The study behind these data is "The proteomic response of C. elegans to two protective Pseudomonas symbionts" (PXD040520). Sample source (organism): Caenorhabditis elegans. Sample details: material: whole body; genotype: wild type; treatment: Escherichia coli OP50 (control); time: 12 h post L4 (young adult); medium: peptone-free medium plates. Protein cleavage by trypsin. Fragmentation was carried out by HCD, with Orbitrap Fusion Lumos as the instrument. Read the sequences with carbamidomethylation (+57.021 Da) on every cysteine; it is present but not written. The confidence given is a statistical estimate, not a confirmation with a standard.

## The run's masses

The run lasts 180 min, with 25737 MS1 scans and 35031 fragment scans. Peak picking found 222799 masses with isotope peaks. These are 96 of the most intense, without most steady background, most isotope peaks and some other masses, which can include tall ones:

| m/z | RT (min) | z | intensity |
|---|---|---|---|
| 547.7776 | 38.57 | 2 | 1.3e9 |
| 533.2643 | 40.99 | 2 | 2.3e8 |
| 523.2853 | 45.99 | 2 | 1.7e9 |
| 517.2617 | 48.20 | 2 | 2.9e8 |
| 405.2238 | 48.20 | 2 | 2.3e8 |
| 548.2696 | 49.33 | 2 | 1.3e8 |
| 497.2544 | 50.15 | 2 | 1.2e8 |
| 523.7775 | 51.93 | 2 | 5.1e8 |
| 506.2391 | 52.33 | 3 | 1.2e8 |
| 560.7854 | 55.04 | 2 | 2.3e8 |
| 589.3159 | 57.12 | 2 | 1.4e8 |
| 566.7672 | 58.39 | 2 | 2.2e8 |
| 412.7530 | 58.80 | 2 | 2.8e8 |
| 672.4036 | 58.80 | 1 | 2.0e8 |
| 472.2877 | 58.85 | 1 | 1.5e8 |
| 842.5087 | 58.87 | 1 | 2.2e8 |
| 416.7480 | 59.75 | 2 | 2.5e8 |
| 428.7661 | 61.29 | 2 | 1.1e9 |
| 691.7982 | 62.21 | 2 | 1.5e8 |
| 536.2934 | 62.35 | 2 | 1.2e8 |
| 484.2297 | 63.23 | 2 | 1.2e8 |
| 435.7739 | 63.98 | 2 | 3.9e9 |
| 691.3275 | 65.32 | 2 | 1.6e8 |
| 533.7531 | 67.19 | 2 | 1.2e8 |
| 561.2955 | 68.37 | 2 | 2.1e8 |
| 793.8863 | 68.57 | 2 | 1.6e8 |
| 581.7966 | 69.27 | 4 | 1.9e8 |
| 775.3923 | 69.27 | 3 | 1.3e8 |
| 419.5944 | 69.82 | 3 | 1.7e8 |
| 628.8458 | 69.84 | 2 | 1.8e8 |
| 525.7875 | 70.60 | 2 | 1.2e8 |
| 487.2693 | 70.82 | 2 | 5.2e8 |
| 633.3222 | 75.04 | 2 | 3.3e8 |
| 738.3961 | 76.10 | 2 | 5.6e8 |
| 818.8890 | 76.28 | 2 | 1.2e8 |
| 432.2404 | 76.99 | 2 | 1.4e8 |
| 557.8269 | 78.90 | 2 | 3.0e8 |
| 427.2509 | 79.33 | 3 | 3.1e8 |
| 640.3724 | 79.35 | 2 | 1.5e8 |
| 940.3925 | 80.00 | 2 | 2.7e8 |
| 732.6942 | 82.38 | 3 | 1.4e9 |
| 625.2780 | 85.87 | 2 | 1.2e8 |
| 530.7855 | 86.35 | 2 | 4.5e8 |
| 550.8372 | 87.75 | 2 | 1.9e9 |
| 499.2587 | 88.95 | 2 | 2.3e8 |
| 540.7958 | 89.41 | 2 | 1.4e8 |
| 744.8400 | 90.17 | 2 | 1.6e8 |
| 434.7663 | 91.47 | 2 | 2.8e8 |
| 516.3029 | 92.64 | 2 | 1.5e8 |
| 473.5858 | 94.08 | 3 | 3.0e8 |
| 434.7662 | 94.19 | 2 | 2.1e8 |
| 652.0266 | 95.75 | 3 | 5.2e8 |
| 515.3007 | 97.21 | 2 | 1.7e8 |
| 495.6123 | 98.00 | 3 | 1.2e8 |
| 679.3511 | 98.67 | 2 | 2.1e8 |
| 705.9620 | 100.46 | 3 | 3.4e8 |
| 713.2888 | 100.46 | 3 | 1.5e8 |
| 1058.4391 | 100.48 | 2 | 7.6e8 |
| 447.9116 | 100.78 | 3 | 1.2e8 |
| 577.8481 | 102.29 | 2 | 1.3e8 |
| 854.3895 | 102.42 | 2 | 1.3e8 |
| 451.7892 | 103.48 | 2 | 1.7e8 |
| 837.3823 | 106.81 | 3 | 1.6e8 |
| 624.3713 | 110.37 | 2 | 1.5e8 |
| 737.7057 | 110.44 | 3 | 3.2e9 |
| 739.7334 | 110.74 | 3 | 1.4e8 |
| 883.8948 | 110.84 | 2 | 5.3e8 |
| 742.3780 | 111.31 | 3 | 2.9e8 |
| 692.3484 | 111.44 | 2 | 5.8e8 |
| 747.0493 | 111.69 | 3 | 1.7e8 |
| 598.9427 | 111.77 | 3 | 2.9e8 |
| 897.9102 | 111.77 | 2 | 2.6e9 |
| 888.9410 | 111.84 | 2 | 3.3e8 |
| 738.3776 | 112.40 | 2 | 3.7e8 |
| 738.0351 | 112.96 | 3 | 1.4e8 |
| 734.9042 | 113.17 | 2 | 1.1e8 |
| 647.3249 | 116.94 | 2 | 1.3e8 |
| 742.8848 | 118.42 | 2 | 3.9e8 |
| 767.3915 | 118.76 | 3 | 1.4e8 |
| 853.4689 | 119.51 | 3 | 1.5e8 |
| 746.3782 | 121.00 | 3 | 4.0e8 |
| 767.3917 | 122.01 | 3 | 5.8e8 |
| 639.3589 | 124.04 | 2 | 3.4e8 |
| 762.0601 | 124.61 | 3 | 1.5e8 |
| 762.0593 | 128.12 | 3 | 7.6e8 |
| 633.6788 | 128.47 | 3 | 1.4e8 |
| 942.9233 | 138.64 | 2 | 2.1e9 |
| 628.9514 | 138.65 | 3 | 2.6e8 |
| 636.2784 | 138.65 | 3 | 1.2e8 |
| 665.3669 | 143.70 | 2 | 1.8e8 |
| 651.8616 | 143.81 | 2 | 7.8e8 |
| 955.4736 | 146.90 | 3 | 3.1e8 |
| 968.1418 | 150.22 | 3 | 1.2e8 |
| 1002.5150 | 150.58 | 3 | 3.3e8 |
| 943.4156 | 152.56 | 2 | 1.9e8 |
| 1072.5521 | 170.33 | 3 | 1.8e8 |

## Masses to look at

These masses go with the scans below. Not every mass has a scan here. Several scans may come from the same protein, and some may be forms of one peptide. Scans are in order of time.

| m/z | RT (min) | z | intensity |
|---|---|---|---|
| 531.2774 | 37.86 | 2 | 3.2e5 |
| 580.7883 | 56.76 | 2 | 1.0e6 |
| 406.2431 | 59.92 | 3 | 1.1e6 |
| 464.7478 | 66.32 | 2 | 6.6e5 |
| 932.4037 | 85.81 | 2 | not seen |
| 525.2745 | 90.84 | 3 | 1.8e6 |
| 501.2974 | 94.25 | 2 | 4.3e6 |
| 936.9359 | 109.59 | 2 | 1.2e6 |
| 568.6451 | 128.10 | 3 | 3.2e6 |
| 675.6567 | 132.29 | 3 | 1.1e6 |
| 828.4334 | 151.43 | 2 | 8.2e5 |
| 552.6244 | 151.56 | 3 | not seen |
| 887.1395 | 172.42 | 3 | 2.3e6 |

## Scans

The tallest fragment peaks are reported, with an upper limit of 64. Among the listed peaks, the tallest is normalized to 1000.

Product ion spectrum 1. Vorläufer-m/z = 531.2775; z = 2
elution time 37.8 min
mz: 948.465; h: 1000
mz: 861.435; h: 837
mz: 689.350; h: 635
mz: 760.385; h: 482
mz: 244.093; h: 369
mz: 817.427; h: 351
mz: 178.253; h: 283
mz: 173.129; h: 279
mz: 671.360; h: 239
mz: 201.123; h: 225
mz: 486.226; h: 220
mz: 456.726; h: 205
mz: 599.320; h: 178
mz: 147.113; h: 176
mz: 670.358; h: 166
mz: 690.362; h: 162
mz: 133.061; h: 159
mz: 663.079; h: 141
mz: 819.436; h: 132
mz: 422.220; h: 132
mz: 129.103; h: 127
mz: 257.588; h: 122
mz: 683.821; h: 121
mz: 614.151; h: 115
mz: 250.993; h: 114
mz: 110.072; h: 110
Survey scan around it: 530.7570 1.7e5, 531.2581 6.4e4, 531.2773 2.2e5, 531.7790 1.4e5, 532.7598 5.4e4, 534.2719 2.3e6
Best candidate: LSTANEEGLK
Chance of being right: 99%
Protein: NADPH--cytochrome P450 reductase (emb-8, Q09590)
Peak assignments: 129.103 = y1-H2O, 147.113 = y1, 173.129 = a2, 201.123 = b2, 244.093 = int(NE), 689.350 = y6, 760.385 = y7, 861.435 = y8, 948.465 = y9

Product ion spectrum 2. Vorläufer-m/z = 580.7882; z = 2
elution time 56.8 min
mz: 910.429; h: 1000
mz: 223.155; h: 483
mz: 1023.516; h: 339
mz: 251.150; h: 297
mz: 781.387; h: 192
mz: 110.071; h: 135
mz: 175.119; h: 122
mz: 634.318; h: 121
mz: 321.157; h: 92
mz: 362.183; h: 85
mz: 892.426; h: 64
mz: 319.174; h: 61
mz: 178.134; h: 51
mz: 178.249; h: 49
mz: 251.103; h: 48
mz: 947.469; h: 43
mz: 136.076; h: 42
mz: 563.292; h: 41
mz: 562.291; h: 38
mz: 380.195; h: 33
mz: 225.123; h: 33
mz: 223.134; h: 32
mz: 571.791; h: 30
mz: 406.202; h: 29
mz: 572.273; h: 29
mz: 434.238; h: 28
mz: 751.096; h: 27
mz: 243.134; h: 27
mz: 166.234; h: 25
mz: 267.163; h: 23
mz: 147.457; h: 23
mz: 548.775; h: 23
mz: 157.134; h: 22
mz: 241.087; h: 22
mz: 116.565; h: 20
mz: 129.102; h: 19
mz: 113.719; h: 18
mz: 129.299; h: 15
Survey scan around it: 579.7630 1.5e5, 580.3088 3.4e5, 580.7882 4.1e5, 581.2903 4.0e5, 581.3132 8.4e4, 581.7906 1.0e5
Best candidate: HIEFSVEGSR
Chance of being right: 99%
Protein: NADPH--cytochrome P450 reductase (emb-8, Q09590)
Peak assignments: 110.071 = immonium H, 175.119 = y1, 223.155 = a2, 225.123 = int(IE-H2O), 243.134 = int(IE), 251.150 = b2, 319.174 = y3, 362.183 = b3-H2O, 380.195 = b3, 571.791 = parent-H2O²⁺, 572.273 = parent-NH3²⁺, 634.318 = y6, 781.387 = y7, 892.426 = y8-H2O, 910.429 = y8, 1023.516 = y9

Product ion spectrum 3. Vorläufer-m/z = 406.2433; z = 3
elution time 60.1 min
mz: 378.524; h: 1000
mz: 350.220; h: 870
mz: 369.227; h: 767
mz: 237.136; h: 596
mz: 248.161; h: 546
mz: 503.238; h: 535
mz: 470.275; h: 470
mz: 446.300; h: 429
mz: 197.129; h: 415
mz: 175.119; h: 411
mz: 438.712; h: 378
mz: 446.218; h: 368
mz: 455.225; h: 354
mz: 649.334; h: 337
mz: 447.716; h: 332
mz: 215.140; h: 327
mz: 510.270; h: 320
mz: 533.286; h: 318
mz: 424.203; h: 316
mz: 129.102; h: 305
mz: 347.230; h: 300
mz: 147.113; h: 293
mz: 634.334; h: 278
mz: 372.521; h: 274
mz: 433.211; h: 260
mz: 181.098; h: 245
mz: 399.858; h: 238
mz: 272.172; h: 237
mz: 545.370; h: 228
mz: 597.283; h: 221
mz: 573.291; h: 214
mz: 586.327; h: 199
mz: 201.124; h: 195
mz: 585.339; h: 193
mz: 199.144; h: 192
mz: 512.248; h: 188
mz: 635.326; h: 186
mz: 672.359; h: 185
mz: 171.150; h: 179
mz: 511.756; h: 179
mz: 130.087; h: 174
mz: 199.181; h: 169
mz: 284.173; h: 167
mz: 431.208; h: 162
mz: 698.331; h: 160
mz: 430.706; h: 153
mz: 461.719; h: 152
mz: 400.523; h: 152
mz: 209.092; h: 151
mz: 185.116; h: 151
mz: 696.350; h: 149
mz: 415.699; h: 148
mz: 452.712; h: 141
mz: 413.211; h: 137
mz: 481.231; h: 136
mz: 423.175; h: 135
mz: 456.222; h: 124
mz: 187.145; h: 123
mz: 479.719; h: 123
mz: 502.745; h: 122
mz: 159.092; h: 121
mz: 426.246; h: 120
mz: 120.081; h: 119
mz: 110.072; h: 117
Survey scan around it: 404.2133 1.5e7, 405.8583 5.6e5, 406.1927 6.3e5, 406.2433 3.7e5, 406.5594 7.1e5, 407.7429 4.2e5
Best candidate: SKDLEVVVVTK
Chance of being right: 99%
Protein: Proteasome subunit alpha type-6 (pas-1, O17586)
Peak assignments: 129.102 = y1-H2O, 130.087 = y1-NH3, 147.113 = y1, 215.140 = y4-NH3²⁺, 248.161 = y2, 347.230 = y3, 446.300 = y4, 545.370 = y5, 573.291 = b5, 672.359 = b6
Looks chimeric with: VHIPSDVTPPR [z=3] - 175.119 = y1, 237.136 = b2, 272.172 = y2, 350.220 = b3, 369.227 = y3, 470.275 = y4, 649.334 = b6

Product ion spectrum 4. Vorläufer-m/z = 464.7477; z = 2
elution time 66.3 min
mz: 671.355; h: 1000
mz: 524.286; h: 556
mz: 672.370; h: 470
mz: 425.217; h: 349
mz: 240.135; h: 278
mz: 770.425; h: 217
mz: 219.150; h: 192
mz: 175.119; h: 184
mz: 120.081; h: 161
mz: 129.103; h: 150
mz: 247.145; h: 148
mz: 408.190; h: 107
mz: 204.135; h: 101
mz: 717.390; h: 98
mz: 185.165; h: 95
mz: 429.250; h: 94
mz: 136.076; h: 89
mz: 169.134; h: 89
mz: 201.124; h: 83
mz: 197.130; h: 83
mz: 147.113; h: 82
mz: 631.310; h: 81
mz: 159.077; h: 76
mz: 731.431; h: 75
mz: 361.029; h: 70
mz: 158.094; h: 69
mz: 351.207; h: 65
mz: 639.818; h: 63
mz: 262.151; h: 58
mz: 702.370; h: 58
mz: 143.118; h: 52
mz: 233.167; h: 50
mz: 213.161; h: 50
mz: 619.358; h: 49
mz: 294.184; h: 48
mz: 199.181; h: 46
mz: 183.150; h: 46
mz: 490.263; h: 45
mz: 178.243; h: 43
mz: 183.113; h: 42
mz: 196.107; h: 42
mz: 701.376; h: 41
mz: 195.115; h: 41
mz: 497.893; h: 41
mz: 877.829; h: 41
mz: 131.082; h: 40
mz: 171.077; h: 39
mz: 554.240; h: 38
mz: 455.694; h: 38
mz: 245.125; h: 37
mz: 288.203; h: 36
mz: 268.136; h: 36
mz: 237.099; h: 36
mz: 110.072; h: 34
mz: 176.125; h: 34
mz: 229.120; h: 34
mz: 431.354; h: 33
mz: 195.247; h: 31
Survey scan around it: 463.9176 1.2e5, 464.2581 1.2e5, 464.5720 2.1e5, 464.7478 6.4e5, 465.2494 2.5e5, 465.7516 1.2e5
Best candidate: GTVFVYSR
Chance of being right: 99%
Protein: Transcription elongation factor SPT5 (spt-5, Q21338)
Peak assignments: 120.081 = immonium F, 131.082 = a2, 136.076 = immonium Y, 158.094 = y1-NH3, 159.077 = b2, 175.119 = y1, 176.125 = y1+i, 183.113 = int(TV-H2O), 201.124 = int(TV), 219.150 = int(VF-CO), 240.135 = b3-H2O, 245.125 = y2-NH3, 247.145 = int(VF), 262.151 = y2, 408.190 = y3-NH3, 425.217 = y3, 524.286 = y4, 671.355 = y5, 770.425 = y6

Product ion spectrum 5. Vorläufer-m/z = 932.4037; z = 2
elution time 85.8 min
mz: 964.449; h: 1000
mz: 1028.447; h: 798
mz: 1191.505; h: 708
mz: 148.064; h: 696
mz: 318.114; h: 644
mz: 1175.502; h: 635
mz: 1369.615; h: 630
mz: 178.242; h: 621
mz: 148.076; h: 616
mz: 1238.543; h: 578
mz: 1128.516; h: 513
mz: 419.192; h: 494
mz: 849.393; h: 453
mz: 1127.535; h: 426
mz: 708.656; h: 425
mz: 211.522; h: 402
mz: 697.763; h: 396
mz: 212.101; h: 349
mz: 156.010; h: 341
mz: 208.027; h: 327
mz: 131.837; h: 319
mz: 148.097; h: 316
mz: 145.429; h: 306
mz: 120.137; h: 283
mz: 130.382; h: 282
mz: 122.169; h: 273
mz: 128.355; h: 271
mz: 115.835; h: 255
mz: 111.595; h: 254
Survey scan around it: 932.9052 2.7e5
Best candidate: MADLNQYYTQNAEM[Oxidation]R
Chance of being right: 60%
Protein: Proteasome subunit alpha type-6 (pas-1, O17586), if the peptide is right
Peak assignments: 318.114 = b3, 964.449 = y8-CH4SO, 1028.447 = y8, 1191.505 = y9, 1369.615 = y11-CH4SO

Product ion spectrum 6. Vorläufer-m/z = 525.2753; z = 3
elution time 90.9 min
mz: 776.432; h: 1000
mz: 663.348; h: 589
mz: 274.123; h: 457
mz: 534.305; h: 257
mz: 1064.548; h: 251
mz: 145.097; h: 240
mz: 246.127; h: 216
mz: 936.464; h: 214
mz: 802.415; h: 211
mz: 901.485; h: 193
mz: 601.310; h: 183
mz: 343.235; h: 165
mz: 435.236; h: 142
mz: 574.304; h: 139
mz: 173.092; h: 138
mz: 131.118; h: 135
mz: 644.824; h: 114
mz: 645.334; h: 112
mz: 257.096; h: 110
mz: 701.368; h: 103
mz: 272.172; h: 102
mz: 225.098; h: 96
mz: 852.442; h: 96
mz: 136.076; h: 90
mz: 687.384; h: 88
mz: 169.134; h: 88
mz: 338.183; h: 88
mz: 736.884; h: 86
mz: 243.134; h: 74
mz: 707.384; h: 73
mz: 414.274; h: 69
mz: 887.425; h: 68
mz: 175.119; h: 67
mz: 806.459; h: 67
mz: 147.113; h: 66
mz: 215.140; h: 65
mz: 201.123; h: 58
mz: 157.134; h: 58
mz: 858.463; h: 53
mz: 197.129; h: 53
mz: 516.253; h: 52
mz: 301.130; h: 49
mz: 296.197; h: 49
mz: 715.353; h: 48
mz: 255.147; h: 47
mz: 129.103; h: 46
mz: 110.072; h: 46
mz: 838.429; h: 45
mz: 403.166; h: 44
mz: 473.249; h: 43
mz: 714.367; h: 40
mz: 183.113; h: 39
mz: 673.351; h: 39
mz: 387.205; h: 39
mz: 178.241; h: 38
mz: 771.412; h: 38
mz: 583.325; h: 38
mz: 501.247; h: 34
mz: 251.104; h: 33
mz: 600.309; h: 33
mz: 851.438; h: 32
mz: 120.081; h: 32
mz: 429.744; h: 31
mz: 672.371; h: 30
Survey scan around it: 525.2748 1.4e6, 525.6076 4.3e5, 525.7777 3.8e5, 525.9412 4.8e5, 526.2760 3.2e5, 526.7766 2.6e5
Best candidate: TALSHYVDICAPVK
Chance of being right: 99%
Protein: NADPH--cytochrome P450 reductase (emb-8, Q09590)
Peak assignments: 110.072 = immonium H, 129.103 = y1-H2O, 136.076 = immonium Y, 145.097 = a2, 147.113 = y1, 173.092 = b2, 338.183 = int(LSH), 343.235 = y3, 414.274 = y4, 501.247 = int(LSHY), 574.304 = y5, 601.310 = y10²⁺, 644.824 = y11²⁺, 687.384 = y6, 701.368 = y12²⁺, 736.884 = y13²⁺, 802.415 = y7, 887.425 = b8, 901.485 = y8, 1064.548 = y9

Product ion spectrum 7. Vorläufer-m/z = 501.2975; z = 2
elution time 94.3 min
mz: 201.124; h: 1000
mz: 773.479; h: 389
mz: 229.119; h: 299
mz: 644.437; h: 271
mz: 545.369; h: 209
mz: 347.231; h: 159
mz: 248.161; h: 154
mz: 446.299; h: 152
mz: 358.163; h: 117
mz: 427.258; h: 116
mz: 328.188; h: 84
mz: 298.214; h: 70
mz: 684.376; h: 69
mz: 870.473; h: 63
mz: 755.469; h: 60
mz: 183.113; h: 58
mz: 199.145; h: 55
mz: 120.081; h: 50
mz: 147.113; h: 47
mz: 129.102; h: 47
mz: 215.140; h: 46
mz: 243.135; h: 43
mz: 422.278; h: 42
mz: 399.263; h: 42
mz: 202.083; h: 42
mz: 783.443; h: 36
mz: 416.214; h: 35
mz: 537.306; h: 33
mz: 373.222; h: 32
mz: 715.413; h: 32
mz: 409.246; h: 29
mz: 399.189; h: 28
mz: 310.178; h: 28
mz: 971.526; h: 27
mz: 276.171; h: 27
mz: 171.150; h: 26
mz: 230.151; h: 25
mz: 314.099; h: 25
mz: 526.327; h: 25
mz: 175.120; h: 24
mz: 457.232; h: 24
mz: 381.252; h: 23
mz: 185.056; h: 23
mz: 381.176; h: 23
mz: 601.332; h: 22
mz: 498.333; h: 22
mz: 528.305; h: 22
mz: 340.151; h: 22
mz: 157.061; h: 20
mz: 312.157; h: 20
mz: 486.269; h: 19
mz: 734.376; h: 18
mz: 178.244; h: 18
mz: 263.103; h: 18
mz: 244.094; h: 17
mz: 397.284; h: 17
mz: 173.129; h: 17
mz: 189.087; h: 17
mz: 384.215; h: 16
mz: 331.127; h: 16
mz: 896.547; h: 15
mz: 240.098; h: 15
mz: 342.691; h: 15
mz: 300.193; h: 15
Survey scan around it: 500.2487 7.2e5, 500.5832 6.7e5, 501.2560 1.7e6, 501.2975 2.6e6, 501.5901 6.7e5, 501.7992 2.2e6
Relative to scan 3, this peptide measures about 215.13 Da lighter. Shared peaks include scan 3's y1, y2, y3, y4 and y5. Moved by the same mass: that scan's b5 to 358.163 (b3 here), b6 to 457.232 (b4 here).
Best candidate: DLEVVVVTK
Chance of being right: 99%
Protein: Proteasome subunit alpha type-6 (pas-1, O17586)
Peak assignments: 129.102 = y1-H2O, 147.113 = y1, 171.150 = int(VV-CO), 199.145 = int(VV), 201.124 = a2, 215.140 = y4-NH3²⁺, 229.119 = b2, 230.151 = y2-H2O, 243.135 = int(LE), 248.161 = y2, 298.214 = int(VVV), 300.193 = int(VVT), 310.178 = int(EVV-H2O), 328.188 = int(EVV), 340.151 = b3-H2O, 347.231 = y3, 358.163 = b3, 397.284 = int(VVVV), 399.263 = int(VVVT), 427.258 = int(EVVV), 446.299 = y4, 457.232 = b4, 545.369 = y5, 644.437 = y6, 755.469 = y7-H2O, 773.479 = y7

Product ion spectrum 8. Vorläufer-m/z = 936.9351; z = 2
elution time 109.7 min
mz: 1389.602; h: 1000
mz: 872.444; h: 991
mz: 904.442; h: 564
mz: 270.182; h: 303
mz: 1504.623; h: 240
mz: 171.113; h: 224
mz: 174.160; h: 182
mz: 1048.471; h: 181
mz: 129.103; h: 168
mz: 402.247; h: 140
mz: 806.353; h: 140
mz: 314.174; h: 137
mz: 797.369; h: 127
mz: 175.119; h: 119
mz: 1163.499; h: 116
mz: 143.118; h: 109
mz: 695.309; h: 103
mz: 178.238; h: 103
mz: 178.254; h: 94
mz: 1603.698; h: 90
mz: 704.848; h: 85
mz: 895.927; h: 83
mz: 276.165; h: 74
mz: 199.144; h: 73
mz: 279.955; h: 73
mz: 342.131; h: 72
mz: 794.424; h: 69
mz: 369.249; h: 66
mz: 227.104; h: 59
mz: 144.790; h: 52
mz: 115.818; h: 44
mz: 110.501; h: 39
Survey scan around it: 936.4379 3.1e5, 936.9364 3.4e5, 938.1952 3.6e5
Best candidate: AVVVDPEDIECEDLNR
Chance of being right: 99%
Protein: NADPH--cytochrome P450 reductase (emb-8, Q09590)
Peak assignments: 143.118 = a2, 171.113 = b2, 175.119 = y1, 199.144 = int(VV), 227.104 = int(PE), 270.182 = b3, 314.174 = int(VVD), 342.131 = int(DPE), 369.249 = b4, 402.247 = y3, 695.309 = y11²⁺, 806.353 = y6, 1048.471 = y8, 1163.499 = y9, 1389.602 = y11, 1504.623 = y12, 1603.698 = y13

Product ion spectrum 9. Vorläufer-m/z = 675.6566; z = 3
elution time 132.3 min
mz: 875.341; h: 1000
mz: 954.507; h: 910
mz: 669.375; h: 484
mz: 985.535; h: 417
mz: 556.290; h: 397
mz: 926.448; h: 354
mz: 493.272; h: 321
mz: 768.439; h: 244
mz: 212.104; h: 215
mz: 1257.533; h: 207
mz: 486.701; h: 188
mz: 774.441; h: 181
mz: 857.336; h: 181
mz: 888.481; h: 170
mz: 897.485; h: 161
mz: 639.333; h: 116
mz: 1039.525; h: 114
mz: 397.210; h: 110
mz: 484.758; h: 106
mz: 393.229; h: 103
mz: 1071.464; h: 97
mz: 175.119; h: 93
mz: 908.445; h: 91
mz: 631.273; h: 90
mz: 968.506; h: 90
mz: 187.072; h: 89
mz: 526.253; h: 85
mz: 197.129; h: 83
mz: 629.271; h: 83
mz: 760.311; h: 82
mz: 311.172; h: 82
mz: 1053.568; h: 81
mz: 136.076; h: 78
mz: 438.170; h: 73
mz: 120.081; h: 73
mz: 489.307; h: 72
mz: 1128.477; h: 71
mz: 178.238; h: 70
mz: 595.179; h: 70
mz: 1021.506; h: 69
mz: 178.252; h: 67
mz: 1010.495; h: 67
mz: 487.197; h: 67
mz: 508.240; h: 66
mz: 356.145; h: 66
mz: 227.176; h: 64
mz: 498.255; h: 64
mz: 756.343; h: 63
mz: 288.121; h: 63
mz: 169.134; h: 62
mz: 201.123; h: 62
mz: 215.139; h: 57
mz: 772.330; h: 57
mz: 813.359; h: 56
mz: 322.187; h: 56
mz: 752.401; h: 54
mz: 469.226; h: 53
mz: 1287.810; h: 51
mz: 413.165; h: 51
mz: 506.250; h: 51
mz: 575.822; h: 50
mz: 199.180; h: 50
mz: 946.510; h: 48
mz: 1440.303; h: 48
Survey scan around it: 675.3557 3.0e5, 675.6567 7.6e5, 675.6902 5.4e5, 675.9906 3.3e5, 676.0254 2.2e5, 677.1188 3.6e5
Best candidate: ERETDEDPVGEVLYAFR
Chance of being right: 99%
Protein: Transcription elongation factor SPT5 (spt-5, Q21338)
Peak assignments: 120.081 = immonium F, 136.076 = immonium Y, 169.134 = int(PV-CO), 175.119 = y1, 187.072 = int(GE), 197.129 = int(PV), 322.187 = y2, 393.229 = y3, 438.170 = b7²⁺, 486.701 = b8²⁺, 556.290 = y4, 575.822 = y10²⁺, 629.271 = b11²⁺, 631.273 = b5, 669.375 = y5, 760.311 = b6, 768.439 = y6, 857.336 = b7-H2O, 875.341 = b7, 897.485 = y7, 954.507 = y8, 1053.568 = y9, 1071.464 = b9, 1128.477 = b10, 1257.533 = b11

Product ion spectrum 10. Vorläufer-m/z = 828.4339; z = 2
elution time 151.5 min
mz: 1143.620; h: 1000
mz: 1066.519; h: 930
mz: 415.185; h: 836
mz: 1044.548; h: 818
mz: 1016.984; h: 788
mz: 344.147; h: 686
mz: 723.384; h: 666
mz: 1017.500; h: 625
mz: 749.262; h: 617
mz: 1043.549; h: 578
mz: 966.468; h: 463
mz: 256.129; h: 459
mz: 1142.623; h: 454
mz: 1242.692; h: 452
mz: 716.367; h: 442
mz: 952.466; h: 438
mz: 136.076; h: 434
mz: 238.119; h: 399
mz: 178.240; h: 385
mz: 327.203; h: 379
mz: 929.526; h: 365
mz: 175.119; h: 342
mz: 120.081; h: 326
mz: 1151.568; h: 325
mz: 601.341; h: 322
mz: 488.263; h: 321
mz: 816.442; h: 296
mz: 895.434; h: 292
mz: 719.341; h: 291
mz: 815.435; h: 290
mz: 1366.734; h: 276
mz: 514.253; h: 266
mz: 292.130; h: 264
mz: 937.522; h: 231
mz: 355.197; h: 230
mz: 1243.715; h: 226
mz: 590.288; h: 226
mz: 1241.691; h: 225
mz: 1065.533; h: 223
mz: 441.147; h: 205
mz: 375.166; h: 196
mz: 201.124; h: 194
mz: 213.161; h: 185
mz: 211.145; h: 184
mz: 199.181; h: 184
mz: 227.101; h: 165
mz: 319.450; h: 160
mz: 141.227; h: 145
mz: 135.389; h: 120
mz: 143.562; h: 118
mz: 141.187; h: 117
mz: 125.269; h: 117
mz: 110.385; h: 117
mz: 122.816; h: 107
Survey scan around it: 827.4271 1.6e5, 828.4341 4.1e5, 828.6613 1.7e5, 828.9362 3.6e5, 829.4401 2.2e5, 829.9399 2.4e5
Best candidate: DDLAVVDLVDIAQNR
Chance of being right: 99%
Protein: Transcription elongation factor SPT5 (spt-5, Q21338)
Peak assignments: 175.119 = y1, 344.147 = b3, 415.185 = b4, 488.263 = y4, 514.253 = b5, 601.341 = y5, 716.367 = y6, 815.435 = y7, 816.442 = y7+i, 1043.549 = y9, 1142.623 = y10, 1241.691 = y11

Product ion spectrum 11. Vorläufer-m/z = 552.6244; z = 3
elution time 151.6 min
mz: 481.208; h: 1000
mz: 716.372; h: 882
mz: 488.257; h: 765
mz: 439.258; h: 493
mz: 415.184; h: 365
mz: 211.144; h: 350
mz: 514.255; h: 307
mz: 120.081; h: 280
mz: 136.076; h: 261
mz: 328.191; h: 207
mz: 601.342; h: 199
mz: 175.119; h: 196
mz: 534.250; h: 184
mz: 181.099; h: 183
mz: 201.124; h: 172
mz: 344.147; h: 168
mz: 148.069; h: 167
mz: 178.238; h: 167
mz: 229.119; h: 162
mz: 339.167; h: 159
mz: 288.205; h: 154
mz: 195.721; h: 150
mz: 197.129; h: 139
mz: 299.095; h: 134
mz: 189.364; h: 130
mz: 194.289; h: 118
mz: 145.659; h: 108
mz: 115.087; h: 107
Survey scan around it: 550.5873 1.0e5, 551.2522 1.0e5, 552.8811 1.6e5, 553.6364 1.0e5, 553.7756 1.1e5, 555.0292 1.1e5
The same neutral mass as scan 10, at another charge and at about the same time. The peaks in common include scan 10's b3, b4, b5, y1, y4, y5 and y6.
Best candidate: DDLAVVDLVDIAQNR
Chance of being right: 99%
Protein: Transcription elongation factor SPT5 (spt-5, Q21338)
Peak assignments: 175.119 = y1, 328.191 = int(VDL), 344.147 = b3, 415.184 = b4, 488.257 = y4, 514.255 = b5, 601.342 = y5, 716.372 = y6

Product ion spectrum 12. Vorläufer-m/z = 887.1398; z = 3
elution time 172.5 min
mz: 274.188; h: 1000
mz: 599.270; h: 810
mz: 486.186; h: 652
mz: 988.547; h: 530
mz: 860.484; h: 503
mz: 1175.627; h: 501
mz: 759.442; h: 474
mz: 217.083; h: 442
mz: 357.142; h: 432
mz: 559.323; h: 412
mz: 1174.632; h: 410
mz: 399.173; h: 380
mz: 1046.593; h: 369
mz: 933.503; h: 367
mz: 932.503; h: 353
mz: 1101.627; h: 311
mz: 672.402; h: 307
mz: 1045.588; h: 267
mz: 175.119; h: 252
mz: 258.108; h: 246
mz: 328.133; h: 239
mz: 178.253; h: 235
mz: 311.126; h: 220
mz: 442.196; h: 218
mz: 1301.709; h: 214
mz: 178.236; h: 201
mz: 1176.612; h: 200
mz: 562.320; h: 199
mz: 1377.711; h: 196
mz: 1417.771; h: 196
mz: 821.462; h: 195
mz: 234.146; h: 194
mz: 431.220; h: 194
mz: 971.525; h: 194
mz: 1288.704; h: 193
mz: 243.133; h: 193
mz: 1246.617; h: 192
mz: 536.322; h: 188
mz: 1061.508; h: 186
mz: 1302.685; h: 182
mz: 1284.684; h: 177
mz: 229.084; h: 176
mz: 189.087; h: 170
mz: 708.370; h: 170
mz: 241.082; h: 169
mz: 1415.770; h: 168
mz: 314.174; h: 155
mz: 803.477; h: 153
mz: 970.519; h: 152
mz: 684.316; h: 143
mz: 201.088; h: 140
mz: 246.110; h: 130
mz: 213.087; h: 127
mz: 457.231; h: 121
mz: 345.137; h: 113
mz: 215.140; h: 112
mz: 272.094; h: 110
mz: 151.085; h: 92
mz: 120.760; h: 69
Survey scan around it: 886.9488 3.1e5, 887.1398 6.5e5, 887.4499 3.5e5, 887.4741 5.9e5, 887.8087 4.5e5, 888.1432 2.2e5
Best candidate: SELTSTEAIELAIEALQTSLGIDVR
Chance of being right: 99%
Protein: Proteasome subunit alpha type-6 (pas-1, O17586)
Peak assignments: 175.119 = y1, 189.087 = a2, 217.083 = b2, 274.188 = y2, 314.174 = int(EAI), 431.220 = b4, 559.323 = y5, 672.402 = y6, 759.442 = y7, 860.484 = y8, 970.519 = y9-H2O, 971.525 = y9-NH3, 988.547 = y9, 1061.508 = b10, 1101.627 = y10, 1284.684 = y12-NH3, 1301.709 = y12

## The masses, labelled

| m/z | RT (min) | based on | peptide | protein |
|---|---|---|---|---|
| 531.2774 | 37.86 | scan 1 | LSTANEEGLK | emb-8 |
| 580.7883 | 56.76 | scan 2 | HIEFSVEGSR | emb-8 |
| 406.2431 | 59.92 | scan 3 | SKDLEVVVVTK | pas-1 |
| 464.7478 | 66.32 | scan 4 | GTVFVYSR | spt-5 |
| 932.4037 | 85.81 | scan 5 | MADLNQYYTQNAEM[Oxidation]R (uncertain) | pas-1, if the peptide is right |
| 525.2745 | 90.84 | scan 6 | TALSHYVDICAPVK | emb-8 |
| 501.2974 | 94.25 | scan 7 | DLEVVVVTK | pas-1 |
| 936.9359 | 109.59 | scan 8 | AVVVDPEDIECEDLNR | emb-8 |
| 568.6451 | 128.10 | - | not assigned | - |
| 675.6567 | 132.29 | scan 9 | ERETDEDPVGEVLYAFR | spt-5 |
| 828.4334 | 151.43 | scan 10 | DDLAVVDLVDIAQNR | spt-5 |
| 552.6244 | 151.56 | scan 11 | DDLAVVDLVDIAQNR | spt-5 |
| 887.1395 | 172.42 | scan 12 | SELTSTEAIELAIEALQTSLGIDVR | pas-1 |

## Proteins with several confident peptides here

- Scans 1, 2, 6 and 8: 4 peptides of NADPH--cytochrome P450 reductase (emb-8, Q09590). These scans cover residues 102-117, 294-303, 361-374 and 397-406 of its 662 residues.
- Scans 3, 7 and 12: 3 peptides of Proteasome subunit alpha type-6 (pas-1, O17586). These scans cover residues 187-222 of its 246 residues. Scan 5 may belong here too.
- Scans 4, 9, 10 and 11: 3 peptides of Transcription elongation factor SPT5 (spt-5, Q21338). These scans cover residues 292-306 and 612-636 of its 1208 residues.